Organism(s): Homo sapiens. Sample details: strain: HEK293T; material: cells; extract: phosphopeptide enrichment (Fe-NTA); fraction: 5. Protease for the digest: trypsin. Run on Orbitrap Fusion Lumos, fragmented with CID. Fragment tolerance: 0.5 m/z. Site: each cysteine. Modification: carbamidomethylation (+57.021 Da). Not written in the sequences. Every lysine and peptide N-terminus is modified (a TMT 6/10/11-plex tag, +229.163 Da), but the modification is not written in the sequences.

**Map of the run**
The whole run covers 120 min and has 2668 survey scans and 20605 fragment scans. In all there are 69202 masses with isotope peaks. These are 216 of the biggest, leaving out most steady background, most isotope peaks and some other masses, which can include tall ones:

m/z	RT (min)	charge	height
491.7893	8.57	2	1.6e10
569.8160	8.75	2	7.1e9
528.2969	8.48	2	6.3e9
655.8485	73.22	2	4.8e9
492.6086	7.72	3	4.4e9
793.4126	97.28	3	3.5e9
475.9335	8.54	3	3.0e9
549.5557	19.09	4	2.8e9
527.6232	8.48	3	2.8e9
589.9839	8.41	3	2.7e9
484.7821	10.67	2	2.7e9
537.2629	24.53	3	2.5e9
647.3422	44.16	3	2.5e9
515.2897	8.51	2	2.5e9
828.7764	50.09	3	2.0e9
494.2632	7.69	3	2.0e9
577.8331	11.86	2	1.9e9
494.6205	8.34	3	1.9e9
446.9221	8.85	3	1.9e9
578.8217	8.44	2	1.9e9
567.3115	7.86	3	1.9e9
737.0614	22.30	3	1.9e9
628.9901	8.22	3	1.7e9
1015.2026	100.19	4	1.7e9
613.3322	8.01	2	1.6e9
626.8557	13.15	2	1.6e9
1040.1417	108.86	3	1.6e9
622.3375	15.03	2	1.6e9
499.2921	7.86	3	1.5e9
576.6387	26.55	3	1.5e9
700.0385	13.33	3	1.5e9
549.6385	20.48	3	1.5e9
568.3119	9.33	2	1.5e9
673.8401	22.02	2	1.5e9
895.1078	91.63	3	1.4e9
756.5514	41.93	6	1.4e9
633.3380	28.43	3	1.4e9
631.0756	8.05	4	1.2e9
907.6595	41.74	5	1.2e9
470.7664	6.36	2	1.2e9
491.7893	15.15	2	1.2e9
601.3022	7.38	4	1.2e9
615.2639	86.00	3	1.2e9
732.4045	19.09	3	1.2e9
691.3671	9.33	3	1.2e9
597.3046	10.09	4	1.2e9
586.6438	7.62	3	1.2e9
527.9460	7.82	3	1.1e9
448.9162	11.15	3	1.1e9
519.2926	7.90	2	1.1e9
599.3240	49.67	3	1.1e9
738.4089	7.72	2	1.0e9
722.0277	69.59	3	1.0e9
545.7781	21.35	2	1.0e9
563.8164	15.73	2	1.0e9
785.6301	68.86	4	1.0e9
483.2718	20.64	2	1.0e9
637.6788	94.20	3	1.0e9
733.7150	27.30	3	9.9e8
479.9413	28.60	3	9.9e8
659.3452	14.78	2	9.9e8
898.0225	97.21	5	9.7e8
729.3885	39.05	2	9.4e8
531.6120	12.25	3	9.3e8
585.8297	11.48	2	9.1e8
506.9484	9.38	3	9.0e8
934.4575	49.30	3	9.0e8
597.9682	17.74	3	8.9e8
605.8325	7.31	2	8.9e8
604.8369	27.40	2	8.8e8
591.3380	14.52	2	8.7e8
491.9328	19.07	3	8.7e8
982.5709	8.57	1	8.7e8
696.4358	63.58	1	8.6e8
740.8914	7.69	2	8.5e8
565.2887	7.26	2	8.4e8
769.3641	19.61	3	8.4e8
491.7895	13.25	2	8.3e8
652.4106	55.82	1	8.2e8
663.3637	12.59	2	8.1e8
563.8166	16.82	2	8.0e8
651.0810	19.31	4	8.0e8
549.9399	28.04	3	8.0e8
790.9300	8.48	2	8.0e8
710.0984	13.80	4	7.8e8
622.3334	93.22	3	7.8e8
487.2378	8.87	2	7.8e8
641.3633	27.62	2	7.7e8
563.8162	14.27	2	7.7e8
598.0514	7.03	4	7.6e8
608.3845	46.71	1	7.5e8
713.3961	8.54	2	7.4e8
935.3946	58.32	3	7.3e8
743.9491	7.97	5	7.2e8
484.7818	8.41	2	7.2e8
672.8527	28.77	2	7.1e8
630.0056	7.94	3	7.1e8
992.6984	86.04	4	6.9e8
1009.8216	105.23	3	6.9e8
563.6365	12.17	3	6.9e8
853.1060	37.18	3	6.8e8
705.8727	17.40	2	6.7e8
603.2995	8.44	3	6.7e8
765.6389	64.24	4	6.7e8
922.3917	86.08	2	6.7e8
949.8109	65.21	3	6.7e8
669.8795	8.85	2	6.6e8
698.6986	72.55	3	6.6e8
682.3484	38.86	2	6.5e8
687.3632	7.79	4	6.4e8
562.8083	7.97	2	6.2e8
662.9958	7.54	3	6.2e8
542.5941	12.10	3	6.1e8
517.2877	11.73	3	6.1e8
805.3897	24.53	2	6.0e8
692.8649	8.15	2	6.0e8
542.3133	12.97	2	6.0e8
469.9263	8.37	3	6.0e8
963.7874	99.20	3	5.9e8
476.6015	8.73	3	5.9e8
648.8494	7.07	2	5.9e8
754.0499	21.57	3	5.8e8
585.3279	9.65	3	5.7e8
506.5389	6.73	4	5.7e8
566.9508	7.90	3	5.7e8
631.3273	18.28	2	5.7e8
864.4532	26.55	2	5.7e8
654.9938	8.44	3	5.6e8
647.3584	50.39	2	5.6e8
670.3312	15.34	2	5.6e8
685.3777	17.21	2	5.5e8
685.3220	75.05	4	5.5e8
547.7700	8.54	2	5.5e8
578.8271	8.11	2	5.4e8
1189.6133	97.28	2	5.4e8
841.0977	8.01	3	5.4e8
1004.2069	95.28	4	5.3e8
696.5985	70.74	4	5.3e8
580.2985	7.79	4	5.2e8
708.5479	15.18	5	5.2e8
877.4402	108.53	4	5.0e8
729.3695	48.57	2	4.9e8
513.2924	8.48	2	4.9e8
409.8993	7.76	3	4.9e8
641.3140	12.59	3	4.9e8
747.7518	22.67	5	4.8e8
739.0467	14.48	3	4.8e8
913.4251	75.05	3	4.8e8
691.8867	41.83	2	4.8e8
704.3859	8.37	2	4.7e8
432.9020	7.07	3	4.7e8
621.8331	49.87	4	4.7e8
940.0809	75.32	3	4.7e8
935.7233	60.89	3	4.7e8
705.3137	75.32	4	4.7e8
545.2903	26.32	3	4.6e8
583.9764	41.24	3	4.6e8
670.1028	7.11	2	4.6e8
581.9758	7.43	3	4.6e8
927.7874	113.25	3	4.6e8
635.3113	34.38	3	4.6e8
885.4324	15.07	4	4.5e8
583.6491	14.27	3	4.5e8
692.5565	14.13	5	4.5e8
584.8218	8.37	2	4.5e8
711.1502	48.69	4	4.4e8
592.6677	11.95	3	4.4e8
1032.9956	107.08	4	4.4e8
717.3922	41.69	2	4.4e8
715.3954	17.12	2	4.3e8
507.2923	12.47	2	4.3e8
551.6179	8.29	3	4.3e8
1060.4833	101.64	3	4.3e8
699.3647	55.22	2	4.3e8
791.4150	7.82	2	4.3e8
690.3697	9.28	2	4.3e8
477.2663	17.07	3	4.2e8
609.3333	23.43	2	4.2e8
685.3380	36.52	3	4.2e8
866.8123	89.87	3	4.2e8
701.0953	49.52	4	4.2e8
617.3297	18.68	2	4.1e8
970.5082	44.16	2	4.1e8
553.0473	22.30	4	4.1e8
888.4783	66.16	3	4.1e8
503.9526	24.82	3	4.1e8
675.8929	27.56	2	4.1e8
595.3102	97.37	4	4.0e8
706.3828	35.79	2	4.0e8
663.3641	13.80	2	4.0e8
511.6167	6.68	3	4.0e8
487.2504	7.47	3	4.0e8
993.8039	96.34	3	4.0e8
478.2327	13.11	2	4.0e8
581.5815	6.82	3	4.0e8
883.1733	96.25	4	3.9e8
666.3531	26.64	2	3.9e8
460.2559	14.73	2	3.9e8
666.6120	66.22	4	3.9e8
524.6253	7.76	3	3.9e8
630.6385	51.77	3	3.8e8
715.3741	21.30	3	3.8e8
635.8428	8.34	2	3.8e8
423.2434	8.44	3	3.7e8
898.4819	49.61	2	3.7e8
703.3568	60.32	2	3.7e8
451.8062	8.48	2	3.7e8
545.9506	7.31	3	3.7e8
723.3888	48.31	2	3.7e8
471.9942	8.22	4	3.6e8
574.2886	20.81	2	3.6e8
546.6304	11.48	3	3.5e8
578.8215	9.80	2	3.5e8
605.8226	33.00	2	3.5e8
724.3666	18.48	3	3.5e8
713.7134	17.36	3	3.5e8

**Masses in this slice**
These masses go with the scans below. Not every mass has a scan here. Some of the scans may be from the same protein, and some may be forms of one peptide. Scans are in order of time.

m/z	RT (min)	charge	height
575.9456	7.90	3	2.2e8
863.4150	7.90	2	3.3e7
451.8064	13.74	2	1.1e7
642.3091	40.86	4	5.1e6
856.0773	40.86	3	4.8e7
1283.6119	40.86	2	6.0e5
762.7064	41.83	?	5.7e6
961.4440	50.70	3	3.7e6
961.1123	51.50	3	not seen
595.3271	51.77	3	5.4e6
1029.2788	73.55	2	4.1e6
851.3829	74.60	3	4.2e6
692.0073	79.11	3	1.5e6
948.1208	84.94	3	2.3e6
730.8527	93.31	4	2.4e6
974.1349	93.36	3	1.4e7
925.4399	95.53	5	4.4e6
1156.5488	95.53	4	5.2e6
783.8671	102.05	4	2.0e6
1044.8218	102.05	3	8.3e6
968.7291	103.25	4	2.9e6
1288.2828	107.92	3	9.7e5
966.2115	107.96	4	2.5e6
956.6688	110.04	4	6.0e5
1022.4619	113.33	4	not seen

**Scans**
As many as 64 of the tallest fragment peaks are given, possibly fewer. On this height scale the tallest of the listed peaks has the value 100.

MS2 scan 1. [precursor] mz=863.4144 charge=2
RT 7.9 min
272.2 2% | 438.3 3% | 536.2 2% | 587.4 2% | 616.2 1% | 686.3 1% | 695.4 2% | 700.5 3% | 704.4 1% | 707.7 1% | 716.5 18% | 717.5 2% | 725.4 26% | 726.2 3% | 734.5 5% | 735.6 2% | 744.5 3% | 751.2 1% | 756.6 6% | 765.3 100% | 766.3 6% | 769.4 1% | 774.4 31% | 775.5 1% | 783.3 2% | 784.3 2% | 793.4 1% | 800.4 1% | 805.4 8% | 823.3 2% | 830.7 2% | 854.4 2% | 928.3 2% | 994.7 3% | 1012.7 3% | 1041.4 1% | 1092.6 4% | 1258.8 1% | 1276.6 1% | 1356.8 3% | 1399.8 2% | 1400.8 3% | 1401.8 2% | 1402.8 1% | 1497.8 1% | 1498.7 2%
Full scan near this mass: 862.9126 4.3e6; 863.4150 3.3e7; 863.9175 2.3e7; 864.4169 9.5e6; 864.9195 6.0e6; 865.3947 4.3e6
Candidate sequences:
  KLS[+79.9663]RS[+79.9663]PS[+79.9663]PR: 0.90
From: Serine/arginine-rich splicing factor 11 (SRSF11, Q05519)
Ion assignments: 272.2: y2, 438.3: y4-H3PO4, 587.4: b1, 700.5: b2, 769.4: b3-H3PO4, 928.3: y7-H3PO4, 1041.4: y8-H3PO4, 1092.6: b5-H3PO4, 1356.8: b7-H3PO4

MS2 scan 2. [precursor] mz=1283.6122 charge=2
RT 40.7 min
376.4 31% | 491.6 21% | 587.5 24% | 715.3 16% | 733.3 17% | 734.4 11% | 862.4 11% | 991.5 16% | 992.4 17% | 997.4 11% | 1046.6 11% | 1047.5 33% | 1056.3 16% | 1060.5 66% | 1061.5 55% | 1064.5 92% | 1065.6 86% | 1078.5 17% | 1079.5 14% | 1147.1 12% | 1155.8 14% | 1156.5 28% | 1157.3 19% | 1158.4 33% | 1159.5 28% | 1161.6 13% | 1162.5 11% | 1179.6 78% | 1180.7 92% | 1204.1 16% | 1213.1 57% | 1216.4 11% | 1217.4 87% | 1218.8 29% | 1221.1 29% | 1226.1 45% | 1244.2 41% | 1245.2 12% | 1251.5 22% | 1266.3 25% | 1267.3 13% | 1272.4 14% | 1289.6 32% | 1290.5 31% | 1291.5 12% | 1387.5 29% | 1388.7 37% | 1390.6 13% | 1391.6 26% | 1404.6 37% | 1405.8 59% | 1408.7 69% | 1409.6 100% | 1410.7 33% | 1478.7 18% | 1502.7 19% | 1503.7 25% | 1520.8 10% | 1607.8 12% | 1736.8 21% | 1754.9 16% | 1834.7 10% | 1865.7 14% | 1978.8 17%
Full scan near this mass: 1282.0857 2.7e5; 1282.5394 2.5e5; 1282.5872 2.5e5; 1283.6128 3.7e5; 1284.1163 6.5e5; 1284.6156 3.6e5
Candidate sequences:
  KQSFDDNDS[+79.9663]EELEDK: 0.99
From: Eukaryotic translation initiation factor 5B (EIF5B, O60841)
Ion assignments: 376.4: y1, 715.3: y4-H2O or b2, 733.3: y4, 862.4: y5, 991.5: y6, 1046.6: b5-H2O, 1047.5: b5-NH3, 1060.5: y7-H3PO4, 1061.5: y7-H3PO4 isotope, 1064.5: b5, 1158.4: y7, 1159.5: y7 isotope, 1161.6: b6-H2O, 1179.6: b6, 1289.6: y9-H3PO4, 1290.5: y9-H3PO4 isotope, 1387.5: y9, 1390.6: b8-H2O, 1391.6: b8-NH3, 1404.6: y10-H3PO4, 1408.7: b8, 1502.7: y10, 1834.7: y13-NH3

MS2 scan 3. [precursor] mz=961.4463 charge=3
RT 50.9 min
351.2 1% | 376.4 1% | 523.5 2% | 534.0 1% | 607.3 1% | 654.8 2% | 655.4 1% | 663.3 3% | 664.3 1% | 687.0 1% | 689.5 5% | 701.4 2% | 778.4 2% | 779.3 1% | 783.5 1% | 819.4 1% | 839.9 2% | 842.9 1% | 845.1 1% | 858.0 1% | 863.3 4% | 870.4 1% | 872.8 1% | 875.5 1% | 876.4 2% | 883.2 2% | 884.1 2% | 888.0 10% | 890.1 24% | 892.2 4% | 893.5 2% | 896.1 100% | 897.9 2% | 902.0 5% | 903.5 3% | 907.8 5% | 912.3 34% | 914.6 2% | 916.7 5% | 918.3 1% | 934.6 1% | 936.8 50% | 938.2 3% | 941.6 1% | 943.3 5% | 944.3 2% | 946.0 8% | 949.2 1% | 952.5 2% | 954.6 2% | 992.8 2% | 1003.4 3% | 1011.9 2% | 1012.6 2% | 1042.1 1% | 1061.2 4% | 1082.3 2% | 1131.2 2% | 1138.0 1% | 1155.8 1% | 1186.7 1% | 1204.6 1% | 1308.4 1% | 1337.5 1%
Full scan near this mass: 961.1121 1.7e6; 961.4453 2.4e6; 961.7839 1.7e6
Candidate sequences:
  NKPGPNIES[+79.9663]GNEDDDAS[+79.9663]FK picked at isotope +1: 0.99
From: Eukaryotic translation initiation factor 5B (EIF5B, O60841)
Ion assignments: 663.3: y4-H3PO4, 664.3: y4-H3PO4 isotope, 689.5: b9-H3PO4++, 701.4: b2, 888.0: b12++, 893.5: y6-H3PO4, 916.7: y14-H3PO4++, 936.8: b13-H2O++, 946.0: b13++, 1003.4: b14++, 1061.2: b15++

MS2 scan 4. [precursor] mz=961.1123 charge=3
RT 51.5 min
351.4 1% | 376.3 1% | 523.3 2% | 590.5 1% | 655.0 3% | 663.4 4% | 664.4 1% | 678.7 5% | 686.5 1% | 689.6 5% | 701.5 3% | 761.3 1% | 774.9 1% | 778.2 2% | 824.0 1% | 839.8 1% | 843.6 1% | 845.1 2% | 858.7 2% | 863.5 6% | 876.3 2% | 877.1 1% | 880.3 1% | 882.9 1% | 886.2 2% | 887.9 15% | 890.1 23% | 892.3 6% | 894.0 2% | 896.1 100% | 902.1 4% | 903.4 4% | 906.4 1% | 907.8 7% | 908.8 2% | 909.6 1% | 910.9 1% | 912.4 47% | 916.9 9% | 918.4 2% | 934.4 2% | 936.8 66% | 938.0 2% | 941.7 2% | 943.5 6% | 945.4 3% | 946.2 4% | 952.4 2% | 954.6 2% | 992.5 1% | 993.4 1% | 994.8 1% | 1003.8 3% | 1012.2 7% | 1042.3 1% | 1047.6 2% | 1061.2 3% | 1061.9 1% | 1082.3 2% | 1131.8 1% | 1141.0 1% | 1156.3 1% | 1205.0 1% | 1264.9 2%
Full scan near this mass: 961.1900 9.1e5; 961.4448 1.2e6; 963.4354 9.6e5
Candidate sequences:
  NKPGPNIES[+79.9663]GNEDDDAS[+79.9663]FK: 0.99
From: Eukaryotic translation initiation factor 5B (EIF5B, O60841)
Ion assignments: 663.4: y4-H3PO4, 664.4: y4-H3PO4 isotope, 689.6: b9-H3PO4++, 701.5: b2, 936.8: b13-H2O++, 946.2: b13++, 952.4: b5, 1012.2: b15-H3PO4++, 1061.2: b15++

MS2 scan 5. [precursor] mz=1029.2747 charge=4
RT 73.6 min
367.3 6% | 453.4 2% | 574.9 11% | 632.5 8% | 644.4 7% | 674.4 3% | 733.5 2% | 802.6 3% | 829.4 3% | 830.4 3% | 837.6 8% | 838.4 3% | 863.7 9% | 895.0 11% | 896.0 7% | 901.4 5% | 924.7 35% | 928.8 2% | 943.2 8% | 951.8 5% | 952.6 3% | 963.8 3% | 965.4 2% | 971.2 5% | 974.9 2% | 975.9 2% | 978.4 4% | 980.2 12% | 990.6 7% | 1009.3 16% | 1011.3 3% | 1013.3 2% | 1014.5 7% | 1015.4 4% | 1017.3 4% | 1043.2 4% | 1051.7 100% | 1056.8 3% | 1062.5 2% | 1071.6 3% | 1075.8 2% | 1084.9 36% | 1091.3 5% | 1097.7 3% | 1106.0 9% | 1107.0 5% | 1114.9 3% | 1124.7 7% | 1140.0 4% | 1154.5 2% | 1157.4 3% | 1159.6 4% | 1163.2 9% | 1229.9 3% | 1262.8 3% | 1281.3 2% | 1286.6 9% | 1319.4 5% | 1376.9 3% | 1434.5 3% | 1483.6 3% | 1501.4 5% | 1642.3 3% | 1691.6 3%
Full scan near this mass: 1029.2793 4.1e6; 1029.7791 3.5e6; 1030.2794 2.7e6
Candidate sequences:
  VTVDTGVIPASEEKAET[+79.9663]PTAAEDDNEGDKK picked at isotope +1: 0.85
  VTVDTGVIPASEEKAET[+79.9663]PTAAEDDN[+0.9840]EGDKK: 0.05
From: Eukaryotic translation initiation factor 5B (EIF5B, O60841)
Ion assignments, assuming the first: 367.3: y2++, 453.4: y4++, 574.9: y6++, 632.5: y7++, 644.4: b4, 733.5: y2, 901.4: b7, 924.7: y13++, 943.2: b14++, 1014.5: b8, 1015.4: b8 isotope, 1043.2: b16++, 1084.9: b17-H3PO4++, 1106.0: y16-H2O++, 1114.9: y16++, 1163.2: y27-H3PO4+++, 1319.4: b22-H3PO4++, 1376.9: b23-H3PO4++, 1434.5: b24-H3PO4++

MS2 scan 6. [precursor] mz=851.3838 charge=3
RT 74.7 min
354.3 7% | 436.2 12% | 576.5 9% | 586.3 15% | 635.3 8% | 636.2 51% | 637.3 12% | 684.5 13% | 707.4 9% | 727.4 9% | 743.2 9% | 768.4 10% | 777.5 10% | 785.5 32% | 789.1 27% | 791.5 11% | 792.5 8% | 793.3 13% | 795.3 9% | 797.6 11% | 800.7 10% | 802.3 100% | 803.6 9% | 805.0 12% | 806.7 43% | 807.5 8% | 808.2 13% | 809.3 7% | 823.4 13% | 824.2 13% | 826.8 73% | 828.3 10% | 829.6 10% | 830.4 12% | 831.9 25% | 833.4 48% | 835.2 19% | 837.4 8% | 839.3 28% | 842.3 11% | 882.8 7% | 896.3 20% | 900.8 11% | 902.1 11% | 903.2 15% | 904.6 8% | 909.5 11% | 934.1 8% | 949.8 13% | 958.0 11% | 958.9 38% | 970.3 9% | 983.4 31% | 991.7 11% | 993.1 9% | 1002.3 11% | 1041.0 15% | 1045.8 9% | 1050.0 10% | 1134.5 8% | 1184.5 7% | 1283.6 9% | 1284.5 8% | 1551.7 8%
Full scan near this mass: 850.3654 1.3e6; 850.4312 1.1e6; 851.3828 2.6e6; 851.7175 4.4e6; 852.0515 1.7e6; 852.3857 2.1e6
Candidate sequences:
  YSEWTSPAEDSS[+79.9663]PGISLSSSR: 0.75
  YSEWTSPAEDS[+79.9663]SPGISLSSSR: 0.15
From: RecQ-like DNA helicase BLM (BLM, P54132)
Ion assignments, assuming the first: 436.2: y4, 636.2: y6, 637.3: y6 isotope, 785.5: y15++, 795.3: b4, 830.4: y17-H3PO4++, 896.3: b5, 902.1: b14++, 903.2: y9, 949.8: b15-H2O++, 958.9: b15++, 983.4: b6, 1002.3: b16++, 1050.0: b17-H2O++, 1134.5: b8-NH3

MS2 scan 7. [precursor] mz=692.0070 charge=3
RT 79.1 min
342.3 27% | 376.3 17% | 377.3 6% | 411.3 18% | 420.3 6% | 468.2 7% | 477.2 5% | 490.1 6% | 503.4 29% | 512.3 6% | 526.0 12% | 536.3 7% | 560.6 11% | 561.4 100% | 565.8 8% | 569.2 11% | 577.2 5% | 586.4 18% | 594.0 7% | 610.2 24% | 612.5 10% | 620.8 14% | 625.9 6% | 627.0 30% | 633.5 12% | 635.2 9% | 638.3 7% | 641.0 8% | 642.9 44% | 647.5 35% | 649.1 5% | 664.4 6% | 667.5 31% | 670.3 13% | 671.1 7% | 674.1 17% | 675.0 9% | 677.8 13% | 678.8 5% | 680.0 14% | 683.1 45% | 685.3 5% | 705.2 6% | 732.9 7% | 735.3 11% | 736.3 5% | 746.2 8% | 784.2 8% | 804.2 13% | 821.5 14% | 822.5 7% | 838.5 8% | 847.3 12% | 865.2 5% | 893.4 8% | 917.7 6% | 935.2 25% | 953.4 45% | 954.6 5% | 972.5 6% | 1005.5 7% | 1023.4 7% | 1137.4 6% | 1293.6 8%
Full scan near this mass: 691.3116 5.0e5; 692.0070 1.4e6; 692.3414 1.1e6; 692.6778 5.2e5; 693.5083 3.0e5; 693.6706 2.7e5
Candidate sequences:
  AS[+79.9663]PGLSMPSSS[+79.9663]PPIK: 0.80
  AS[+79.9663]PGLSMPSS[+79.9663]SPPIK: 0.15
From: Krueppel-like factor 3 (KLF3, P57682)
Ion assignments, assuming the first: 342.3: y4++, 376.3: y1, 377.3: y1 isotope, 420.3: y6-H3PO4++, 512.3: y8-H3PO4++, 526.0: b8++, 561.4: y8++, 569.2: b9++ or y3-NH3, 586.4: y3, 627.0: y9++, 647.5: b11-H3PO4++, 670.3: y10++, 677.8: y11-H3PO4++, 683.1: y4, 735.3: b5, 736.3: b5 isotope, 784.2: b13-H2O++, 804.2: y13++ or b6-H2O, 838.5: y14-H3PO4++, 953.4: b7, 1023.4: y8-H3PO4, 1137.4: b9, 1293.6: b11-H3PO4

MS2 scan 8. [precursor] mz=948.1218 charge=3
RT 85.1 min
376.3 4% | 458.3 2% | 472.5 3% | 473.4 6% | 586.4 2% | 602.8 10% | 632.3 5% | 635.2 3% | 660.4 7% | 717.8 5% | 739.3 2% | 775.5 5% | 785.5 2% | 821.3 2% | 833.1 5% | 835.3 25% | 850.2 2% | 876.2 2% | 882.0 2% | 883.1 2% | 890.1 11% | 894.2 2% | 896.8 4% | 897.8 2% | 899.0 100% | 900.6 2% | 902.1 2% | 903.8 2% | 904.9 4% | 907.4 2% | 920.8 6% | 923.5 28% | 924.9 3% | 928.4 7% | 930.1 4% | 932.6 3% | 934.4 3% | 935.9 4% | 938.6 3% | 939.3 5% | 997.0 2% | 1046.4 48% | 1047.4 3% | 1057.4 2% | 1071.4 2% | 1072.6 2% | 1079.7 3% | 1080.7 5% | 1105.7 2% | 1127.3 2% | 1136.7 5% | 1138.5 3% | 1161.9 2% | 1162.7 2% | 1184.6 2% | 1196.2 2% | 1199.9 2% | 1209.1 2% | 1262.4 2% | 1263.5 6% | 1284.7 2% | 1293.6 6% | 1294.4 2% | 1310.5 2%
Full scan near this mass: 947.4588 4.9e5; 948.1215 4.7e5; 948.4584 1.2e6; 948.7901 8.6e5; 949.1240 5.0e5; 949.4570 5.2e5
Candidate sequences:
  VEMYSGS[+79.9663]DDDDDFNKLPK: 0.75
  VEMYS[+79.9663]GSDDDDDFNKLPK: 0.20
From: Eukaryotic translation initiation factor 5B (EIF5B, O60841)
Ion assignments, assuming the first: 376.3: y1, 458.3: b2, 473.4: y2, 586.4: y3, 602.8: y6++, 775.5: y9++, 890.1: y11++, 1046.4: y14++, 1136.7: b16-H3PO4++, 1293.6: b9, 1294.4: b9 isotope

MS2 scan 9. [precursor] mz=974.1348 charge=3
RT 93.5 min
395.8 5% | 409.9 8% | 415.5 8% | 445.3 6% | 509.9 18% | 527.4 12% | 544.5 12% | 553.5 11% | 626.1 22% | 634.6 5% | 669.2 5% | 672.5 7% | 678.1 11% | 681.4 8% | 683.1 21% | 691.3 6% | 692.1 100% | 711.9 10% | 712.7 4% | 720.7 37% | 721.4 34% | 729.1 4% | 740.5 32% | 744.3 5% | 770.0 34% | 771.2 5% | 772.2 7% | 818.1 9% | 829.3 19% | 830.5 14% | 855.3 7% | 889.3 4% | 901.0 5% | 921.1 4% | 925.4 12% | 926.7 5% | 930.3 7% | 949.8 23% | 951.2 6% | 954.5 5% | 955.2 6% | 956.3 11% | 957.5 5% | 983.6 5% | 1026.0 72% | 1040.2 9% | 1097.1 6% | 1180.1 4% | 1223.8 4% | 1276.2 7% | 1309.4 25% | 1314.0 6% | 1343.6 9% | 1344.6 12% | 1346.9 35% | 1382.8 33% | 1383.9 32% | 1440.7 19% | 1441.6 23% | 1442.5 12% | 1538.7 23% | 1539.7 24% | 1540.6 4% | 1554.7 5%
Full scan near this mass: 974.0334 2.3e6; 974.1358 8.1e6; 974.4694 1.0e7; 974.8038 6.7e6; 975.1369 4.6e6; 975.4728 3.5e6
Candidate sequences:
  LALPGHAESYNPPPEYLLS[+79.9663]EEER: 0.99
From: Ribosome biogenesis protein BOP1 (BOP1, Q14137)
Ion assignments: 409.9: b6++, 445.3: b7++, 509.9: b8++, 527.4: b3, 553.5: b9++, 626.1: b10-H2O++, 672.5: y11-H3PO4++, 681.4: b5, 683.1: b11-H2O++, 692.1: b11++, 721.4: y11++, 740.5: b12++, 744.3: y6-H3PO4, 770.0: y12++, 818.1: y13-H2O++, 983.6: b16++, 1040.2: b17++, 1180.1: b19++, 1309.4: b21++, 1343.6: y11-H3PO4, 1344.6: y10, 1382.8: b11, 1383.9: b11 isotope, 1440.7: y12-H3PO4, 1441.6: y11, 1442.5: y11 isotope, 1538.7: y12, 1539.7: y12 isotope, 1554.7: y13-H3PO4

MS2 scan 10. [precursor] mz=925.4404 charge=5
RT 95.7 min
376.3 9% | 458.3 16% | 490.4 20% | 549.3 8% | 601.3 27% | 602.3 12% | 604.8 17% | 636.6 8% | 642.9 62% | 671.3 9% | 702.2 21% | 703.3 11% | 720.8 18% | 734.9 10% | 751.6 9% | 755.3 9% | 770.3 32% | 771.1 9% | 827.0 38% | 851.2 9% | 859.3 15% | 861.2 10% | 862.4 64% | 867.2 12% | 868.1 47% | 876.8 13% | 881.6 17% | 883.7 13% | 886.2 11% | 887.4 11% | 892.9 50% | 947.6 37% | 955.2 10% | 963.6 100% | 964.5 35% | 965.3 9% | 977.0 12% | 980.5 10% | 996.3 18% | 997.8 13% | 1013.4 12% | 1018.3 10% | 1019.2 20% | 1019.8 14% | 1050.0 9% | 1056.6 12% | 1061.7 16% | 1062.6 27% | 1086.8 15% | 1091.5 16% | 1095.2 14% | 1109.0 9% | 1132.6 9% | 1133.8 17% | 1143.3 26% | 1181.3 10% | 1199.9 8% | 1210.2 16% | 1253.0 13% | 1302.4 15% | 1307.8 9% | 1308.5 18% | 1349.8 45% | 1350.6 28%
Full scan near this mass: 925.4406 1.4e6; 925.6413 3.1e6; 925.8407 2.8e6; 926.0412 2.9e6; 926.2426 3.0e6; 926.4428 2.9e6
Candidate sequences:
  QNEPGLQTEDVQKPPLQMDNSVFLDDDS[+79.9663]NQPM[+15.9949]PVSR: 0.60
  QNEPGLQTEDVQKPPLQMDNS[+79.9663]VFLDDDSNQPM[+15.9949]PVSR: 0.15
  QNEPGLQTEDVQKPPLQM[+15.9949]DNSVFLDDDS[+79.9663]NQPMPVSR: 0.10
  anything else: 0.15
From: UPF0688 protein C1orf174 (C1orf174, Q8IYL3)
Ion assignments, assuming the first: 458.3: y4, 601.3: b3, 602.3: b3 isotope, 671.3: y11++ or b10++, 702.2: y6, 703.3: y6 isotope, 755.3: b5, 868.1: b6, 963.6: b13++, 996.3: b7, 1013.4: y9-H3PO4, 1019.2: y24+++, 1181.3: b17++, 1349.8: y23++

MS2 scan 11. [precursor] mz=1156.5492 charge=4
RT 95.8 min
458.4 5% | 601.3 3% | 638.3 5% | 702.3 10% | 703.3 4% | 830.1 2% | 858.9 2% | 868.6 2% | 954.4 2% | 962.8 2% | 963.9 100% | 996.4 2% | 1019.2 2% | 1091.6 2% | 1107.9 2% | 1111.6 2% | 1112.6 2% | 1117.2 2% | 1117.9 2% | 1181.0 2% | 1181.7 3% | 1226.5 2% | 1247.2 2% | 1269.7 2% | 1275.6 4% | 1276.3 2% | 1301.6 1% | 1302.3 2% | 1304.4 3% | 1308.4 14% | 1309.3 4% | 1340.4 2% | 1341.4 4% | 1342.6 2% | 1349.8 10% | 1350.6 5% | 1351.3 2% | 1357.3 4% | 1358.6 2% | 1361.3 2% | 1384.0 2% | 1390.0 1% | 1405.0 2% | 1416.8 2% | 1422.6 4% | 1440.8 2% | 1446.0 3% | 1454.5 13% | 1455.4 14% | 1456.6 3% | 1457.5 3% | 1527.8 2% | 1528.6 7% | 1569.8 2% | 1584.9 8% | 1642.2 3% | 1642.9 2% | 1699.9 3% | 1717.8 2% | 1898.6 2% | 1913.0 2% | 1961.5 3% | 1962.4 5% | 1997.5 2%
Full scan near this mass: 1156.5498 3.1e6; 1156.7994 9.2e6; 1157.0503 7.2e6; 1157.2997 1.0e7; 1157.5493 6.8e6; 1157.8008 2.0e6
Candidate sequences:
  QNEPGLQTEDVQKPPLQMDNSVFLDDDS[+79.9663]NQPM[+15.9949]PVSR: 0.98
From: UPF0688 protein C1orf174 (C1orf174, Q8IYL3)
Ion assignments: 458.4: y4, 601.3: b3, 702.3: y6, 703.3: y6 isotope, 858.9: y14++, 868.6: b6, 963.9: b13++, 1117.2: b16++, 1181.0: b17++, 1304.4: b19++, 1349.8: y23++, 1358.6: y12-H3PO4, 1361.3: b20++, 1454.5: b22++, 1456.6: y12, 1457.5: y12 isotope, 1527.8: b23++, 1717.8: y15-H3PO4

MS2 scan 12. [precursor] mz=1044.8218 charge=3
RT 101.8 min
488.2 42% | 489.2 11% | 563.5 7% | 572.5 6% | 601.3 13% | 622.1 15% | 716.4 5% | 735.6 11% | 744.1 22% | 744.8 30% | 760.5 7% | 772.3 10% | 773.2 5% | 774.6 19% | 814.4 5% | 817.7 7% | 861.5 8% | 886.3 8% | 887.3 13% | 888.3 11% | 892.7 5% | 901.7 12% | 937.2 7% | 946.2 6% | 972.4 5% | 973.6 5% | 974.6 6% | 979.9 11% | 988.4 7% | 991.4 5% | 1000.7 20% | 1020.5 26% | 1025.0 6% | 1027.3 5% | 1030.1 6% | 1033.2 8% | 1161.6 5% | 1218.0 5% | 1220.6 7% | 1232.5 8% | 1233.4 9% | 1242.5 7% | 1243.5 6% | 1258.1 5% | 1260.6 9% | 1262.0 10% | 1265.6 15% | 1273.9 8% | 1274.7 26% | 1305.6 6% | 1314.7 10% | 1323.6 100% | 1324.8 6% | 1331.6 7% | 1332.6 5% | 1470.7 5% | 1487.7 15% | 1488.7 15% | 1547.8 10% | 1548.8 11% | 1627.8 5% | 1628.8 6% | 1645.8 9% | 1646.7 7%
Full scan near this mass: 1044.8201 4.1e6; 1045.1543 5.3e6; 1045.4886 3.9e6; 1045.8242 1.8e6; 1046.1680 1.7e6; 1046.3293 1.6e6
Candidate sequences:
  LLDLSDSTSVAS[+79.9663]FPSADETDGNLPESR: 0.85
  LLDLSDSTS[+79.9663]VASFPSADETDGNLPESR: 0.10
From: Rho-associated protein kinase 1 (ROCK1, Q13464)
Ion assignments, assuming the first: 488.2: y4, 489.2: y4 isotope, 601.3: y5, 744.1: y14++, 772.3: y7, 773.2: y7 isotope, 774.6: b13-H3PO4++, 814.4: b13-H2O++, 817.7: y15++, 886.3: b6, 887.3: y8, 901.7: y16++, 973.6: b7, 988.4: y9, 1030.1: y19++, 1161.6: b9, 1232.5: y11, 1242.5: b10-H2O, 1243.5: b10-H2O isotope, 1260.6: b10, 1323.6: b23++, 1331.6: b11, 1332.6: b11 isotope, 1487.7: y14, 1488.7: y14 isotope, 1547.8: b13-H3PO4, 1548.8: b13-H3PO4 isotope, 1627.8: b13-H2O, 1628.8: b13-H2O isotope, 1645.8: b13, 1646.7: b13 isotope

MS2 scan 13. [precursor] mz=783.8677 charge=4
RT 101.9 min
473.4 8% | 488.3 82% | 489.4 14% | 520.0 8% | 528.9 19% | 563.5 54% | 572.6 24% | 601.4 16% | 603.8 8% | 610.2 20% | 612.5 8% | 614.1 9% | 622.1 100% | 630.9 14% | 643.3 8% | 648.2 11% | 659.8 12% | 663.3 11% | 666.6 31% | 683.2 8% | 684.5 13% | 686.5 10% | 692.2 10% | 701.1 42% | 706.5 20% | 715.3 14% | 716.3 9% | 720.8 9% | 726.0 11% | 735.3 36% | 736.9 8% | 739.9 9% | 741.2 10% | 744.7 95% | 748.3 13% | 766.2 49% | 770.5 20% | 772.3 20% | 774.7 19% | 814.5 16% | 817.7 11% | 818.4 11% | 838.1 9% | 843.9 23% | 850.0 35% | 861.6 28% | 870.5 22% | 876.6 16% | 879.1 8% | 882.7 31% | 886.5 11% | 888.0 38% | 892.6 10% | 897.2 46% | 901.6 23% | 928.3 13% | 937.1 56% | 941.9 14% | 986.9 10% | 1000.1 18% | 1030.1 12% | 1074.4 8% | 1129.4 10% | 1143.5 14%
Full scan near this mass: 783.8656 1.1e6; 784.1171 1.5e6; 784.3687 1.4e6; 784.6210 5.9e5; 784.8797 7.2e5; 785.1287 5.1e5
Candidate sequences:
  LLDLSDSTSVASFPSADET[+79.9663]DGNLPESR: 0.25
  LLDLSDS[+79.9663]TSVASFPSADETDGNLPESR: 0.25
  LLDLSDSTSVAS[+79.9663]FPSADETDGNLPESR: 0.15
  LLDLSDSTSVASFPS[+79.9663]ADETDGNLPESR: 0.15
  anything else: 0.20
From: Rho-associated protein kinase 1 (ROCK1, Q13464), if the peptide is right
Ion assignments, assuming the first: 488.3: y4, 489.4: y4 isotope, 601.4: y5, 666.6: b11++ or b4-H2O, 684.5: b4, 715.3: y6, 772.3: y7, 886.5: b6, 888.0: y17-H3PO4++, 901.6: y16++, 937.1: y17++, 1030.1: y19++, 1143.5: b9-H2O

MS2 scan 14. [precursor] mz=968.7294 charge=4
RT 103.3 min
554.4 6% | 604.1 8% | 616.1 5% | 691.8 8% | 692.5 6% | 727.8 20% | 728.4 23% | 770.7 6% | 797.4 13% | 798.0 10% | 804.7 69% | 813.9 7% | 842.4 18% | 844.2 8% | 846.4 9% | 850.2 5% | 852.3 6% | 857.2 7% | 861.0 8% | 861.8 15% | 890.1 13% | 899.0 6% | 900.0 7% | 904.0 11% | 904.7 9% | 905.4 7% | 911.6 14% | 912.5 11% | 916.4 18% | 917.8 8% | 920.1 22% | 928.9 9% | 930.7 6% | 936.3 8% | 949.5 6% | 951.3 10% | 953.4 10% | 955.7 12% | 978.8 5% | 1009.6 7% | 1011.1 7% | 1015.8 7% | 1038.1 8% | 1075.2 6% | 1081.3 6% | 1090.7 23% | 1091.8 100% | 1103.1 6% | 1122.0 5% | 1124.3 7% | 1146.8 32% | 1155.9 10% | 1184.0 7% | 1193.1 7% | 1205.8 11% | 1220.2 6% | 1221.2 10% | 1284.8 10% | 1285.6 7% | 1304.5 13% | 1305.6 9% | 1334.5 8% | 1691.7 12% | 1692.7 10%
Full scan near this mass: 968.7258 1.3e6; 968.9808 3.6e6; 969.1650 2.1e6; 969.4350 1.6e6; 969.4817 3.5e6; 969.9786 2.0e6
Candidate sequences:
  EQQNIS[+79.9663]PVVEEEPEFSLPQPSLHDLTQDK: 0.90
From: Zinc finger C3H1 domain-containing protein (ZFC3H1, O60293)
Ion assignments: 691.8: y10++, 727.8: y17+++, 804.7: y12++, 813.9: y19+++, 842.4: b5, 846.4: b12++ or b13-H3PO4++, 861.0: y13++, 890.1: y21+++, 904.7: y14++, 911.6: b6-H3PO4, 1009.6: b6, 1146.8: y18-H2O++, 1155.9: y18++, 1220.2: y19++, 1284.8: y20++, 1304.5: b9, 1305.6: b9 isotope, 1691.7: b12, 1692.7: b12 isotope

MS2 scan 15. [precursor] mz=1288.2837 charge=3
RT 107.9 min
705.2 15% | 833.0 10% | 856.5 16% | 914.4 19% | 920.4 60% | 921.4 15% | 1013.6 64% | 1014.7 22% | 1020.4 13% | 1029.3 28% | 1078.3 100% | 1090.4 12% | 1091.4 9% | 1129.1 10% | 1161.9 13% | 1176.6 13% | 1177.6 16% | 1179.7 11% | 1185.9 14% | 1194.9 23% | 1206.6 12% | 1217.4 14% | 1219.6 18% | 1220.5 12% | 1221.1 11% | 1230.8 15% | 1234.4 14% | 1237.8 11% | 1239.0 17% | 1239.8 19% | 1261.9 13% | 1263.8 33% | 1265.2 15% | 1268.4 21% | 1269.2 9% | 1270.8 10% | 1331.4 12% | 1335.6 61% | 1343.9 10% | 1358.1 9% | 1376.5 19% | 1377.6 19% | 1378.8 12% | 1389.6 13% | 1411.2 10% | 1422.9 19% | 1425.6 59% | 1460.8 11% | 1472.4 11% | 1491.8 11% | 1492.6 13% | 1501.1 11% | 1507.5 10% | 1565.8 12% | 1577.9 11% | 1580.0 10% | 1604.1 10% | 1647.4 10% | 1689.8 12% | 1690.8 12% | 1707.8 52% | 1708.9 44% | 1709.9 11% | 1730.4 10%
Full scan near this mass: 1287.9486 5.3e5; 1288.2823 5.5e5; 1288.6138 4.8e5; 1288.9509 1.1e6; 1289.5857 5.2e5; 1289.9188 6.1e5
Candidate sequences:
  NVLSSLAVYAEDSEPES[+79.9663]DGEAGIEAVGSAAEEK picked at isotope +1: 0.85
  anything else: 0.15
From: SAP30-binding protein (SAP30BP, Q9UHR5)
Ion assignments: 705.2: y4, 914.4: b7, 920.4: y7, 921.4: y7 isotope, 1013.6: b8, 1014.7: b8 isotope, 1029.3: y18++ or y19-H3PO4++, 1078.3: y19++, 1090.4: y9, 1091.4: y9 isotope, 1176.6: b9, 1185.9: y21++, 1219.6: y10, 1220.5: y10 isotope, 1343.9: y24++, 1376.5: b11 or y25-H3PO4++, 1389.6: y12, 1422.9: b26-H3PO4++, 1460.8: y13, 1491.8: b12, 1565.8: b30-H3PO4++, 1689.8: b14-H2O, 1690.8: b14-H2O isotope, 1707.8: b14, 1708.9: b14 isotope

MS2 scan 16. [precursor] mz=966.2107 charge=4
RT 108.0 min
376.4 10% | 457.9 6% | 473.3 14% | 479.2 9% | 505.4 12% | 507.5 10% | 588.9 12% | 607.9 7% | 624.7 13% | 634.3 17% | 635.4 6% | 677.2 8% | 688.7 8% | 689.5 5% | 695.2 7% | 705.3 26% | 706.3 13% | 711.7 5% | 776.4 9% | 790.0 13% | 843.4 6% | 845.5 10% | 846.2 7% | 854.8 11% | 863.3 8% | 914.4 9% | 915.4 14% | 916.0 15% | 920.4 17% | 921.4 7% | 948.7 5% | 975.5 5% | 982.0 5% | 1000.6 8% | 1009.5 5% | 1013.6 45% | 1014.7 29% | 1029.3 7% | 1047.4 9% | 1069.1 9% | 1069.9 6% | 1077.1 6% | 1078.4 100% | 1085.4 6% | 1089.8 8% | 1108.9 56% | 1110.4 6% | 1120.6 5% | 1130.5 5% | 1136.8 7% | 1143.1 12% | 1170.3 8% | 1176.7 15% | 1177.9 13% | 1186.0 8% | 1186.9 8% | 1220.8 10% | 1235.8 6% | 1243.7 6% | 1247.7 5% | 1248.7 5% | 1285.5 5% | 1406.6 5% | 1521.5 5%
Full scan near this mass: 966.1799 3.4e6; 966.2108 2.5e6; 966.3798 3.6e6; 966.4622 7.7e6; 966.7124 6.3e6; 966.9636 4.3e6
Candidate sequences:
  NVLSSLAVYAEDSEPES[+79.9663]DGEAGIEAVGSAAEEK: 0.80
  NVLSSLAVYAEDSEPESDGEAGIEAVGS[+79.9663]AAEEK: 0.10
  NVLSSLAVYAEDS[+79.9663]EPESDGEAGIEAVGSAAEEK: 0.05
From: SAP30-binding protein (SAP30BP, Q9UHR5)
Ion assignments, assuming the first: 376.4: y1, 505.4: y2, 507.5: b8++, 588.9: b9++, 634.3: y3, 635.4: y3 isotope, 705.3: y4, 706.3: y4 isotope, 776.4: y5, 790.0: b13++, 843.4: b6, 845.5: y6-H2O, 863.3: y6, 914.4: b7, 916.0: y17-H3PO4++, 920.4: y7, 921.4: y7 isotope, 1013.6: b8, 1014.7: b8 isotope, 1069.1: y19-H2O++, 1078.4: y19++, 1108.9: b18++, 1176.7: b9, 1186.0: y21++, 1243.7: y22++, 1247.7: b10

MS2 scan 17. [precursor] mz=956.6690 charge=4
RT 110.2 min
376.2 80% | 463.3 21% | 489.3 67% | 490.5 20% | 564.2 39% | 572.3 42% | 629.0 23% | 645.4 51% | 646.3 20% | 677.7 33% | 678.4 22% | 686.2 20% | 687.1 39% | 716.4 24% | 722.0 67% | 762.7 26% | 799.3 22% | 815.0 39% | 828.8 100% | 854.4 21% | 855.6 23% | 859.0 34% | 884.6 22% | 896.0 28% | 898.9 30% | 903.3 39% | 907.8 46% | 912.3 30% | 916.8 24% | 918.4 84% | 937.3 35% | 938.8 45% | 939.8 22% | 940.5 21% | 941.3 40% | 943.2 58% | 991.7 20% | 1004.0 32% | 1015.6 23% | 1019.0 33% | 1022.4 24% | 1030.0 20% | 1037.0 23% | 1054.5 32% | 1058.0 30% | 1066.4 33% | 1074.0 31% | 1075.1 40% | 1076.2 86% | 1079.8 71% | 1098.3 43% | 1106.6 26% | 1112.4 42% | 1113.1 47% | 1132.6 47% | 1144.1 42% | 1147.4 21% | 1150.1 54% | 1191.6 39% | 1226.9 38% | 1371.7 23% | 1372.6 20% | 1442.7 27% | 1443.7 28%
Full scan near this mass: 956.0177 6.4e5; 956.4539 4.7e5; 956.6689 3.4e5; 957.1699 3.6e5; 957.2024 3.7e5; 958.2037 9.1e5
Candidate sequences:
  LEFSSSPDSLSTINDWDDMDDFDTS[+79.9663]ETSK picked at isotope +1: 0.40
  LEFSSSPDSLSTINDWDDMDDFDT[+79.9663]SETSK picked at isotope +1: 0.15
  LEFSSS[+79.9663]PDSLSTINDWDDMDDFDTSETSK picked at isotope +1: 0.05
  anything else: 0.40
From: RecQ-like DNA helicase BLM (BLM, P54132), if the peptide is right
Ion assignments, assuming the first: 376.2: y1, 463.3: y2, 564.2: y3, 678.4: y10-H3PO4++ or a4, 854.4: b14++, 907.8: y13++, 912.3: b15++, 1076.2: y7

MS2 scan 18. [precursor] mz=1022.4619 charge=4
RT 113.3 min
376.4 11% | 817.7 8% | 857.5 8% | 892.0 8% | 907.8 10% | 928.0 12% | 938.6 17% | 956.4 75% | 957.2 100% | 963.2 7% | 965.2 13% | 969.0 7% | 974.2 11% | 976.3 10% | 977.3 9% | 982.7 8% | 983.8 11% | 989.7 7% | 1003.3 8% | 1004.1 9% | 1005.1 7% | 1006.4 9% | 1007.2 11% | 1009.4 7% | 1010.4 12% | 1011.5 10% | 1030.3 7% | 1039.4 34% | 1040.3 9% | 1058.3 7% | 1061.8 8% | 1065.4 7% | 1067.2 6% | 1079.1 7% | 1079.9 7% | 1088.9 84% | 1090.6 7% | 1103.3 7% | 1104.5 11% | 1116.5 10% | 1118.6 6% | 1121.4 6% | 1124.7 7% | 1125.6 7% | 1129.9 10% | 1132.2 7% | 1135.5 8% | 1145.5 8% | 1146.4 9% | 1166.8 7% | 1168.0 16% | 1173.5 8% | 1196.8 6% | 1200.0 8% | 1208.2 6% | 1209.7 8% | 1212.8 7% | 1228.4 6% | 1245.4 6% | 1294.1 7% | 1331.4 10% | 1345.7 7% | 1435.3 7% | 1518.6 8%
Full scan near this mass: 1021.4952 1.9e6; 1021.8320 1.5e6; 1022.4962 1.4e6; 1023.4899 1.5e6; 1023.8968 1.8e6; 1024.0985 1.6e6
Candidate sequences:
  VPCIEFDDDDYDTDFVPPSPEEIISASSSSS[+79.9663]K: 0.25
  VPCIEFDDDDYDTDFVPPSPEEIISASSS[+79.9663]SSK: 0.20
  VPCIEFDDDDYDTDFVPPSPEEIISASSSS[+79.9663]SK: 0.15
  VPCIEFDDDDYDTDFVPPSPEEIISASS[+79.9663]SSSK: 0.10
  anything else: 0.30
From: RecQ-like DNA helicase BLM (BLM, P54132), if the peptide is right
Ion assignments, assuming the first: 376.4: y1, 956.4: y16++, 1006.4: y17++, 1039.4: b15++, 1088.9: b16++, 1090.6: b7, 1145.5: y9-NH3

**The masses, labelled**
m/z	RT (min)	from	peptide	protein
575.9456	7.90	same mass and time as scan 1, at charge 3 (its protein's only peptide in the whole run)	KLS[+79.9663]RS[+79.9663]PS[+79.9663]PR	SRSF11 (rests on one peptide)
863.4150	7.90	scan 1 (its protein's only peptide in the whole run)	KLS[+79.9663]RS[+79.9663]PS[+79.9663]PR	SRSF11 (rests on one peptide)
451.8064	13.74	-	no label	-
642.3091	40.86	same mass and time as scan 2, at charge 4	KQSFDDNDS[+79.9663]EELEDK	EIF5B
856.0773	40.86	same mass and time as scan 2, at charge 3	KQSFDDNDS[+79.9663]EELEDK	EIF5B
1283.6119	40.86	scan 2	KQSFDDNDS[+79.9663]EELEDK	EIF5B
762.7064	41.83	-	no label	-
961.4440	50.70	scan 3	NKPGPNIES[+79.9663]GNEDDDAS[+79.9663]FK picked at isotope +1	EIF5B
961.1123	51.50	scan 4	NKPGPNIES[+79.9663]GNEDDDAS[+79.9663]FK	EIF5B
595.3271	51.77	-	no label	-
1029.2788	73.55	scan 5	VTVDTGVIPASEEKAET[+79.9663]PTAAEDDNEGDKK picked at isotope +1	EIF5B
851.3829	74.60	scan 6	YSEWTSPAEDSS[+79.9663]PGISLSSSR (site uncertain)	BLM
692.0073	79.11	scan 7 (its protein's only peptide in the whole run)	AS[+79.9663]PGLSMPSSS[+79.9663]PPIK (site uncertain)	KLF3 (rests on one peptide)
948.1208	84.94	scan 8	VEMYSGS[+79.9663]DDDDDFNKLPK (site uncertain)	EIF5B
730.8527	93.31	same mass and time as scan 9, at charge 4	LALPGHAESYNPPPEYLLS[+79.9663]EEER	BOP1
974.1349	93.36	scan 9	LALPGHAESYNPPPEYLLS[+79.9663]EEER	BOP1
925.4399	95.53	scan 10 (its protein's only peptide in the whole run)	QNEPGLQTEDVQKPPLQMDNSVFLDDDS[+79.9663]NQPM[+15.9949]PVSR (site uncertain)	C1orf174 (rests on one peptide)
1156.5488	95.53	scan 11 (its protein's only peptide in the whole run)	QNEPGLQTEDVQKPPLQMDNSVFLDDDS[+79.9663]NQPM[+15.9949]PVSR	C1orf174 (rests on one peptide)
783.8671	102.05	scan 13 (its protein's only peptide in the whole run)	LLDLSDSTSVASFPSADET[+79.9663]DGNLPESR (only a guess)	ROCK1, if the peptide is right (rests on one peptide)
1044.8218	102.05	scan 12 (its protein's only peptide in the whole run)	LLDLSDSTSVAS[+79.9663]FPSADETDGNLPESR (site uncertain)	ROCK1 (rests on one peptide)
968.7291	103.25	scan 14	EQQNIS[+79.9663]PVVEEEPEFSLPQPSLHDLTQDK	ZFC3H1
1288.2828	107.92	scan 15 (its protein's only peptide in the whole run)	NVLSSLAVYAEDSEPES[+79.9663]DGEAGIEAVGSAAEEK picked at isotope +1	SAP30BP (rests on one peptide)
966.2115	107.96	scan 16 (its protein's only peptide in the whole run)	NVLSSLAVYAEDSEPES[+79.9663]DGEAGIEAVGSAAEEK (site uncertain)	SAP30BP (rests on one peptide)
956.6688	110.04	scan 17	LEFSSSPDSLSTINDWDDMDDFDTS[+79.9663]ETSK picked at isotope +1 (only a guess)	BLM, if the peptide is right
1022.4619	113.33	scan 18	VPCIEFDDDDYDTDFVPPSPEEIISASSSSS[+79.9663]K (only a guess)	BLM, if the peptide is right

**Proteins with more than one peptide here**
- Scans 2, 3, 4, 5 and 8: 4 peptides of Eukaryotic translation initiation factor 5B (EIF5B, O60841). These scans cover residues 105-119, 131-148, 206-224 and 285-314 of its 1220 residues.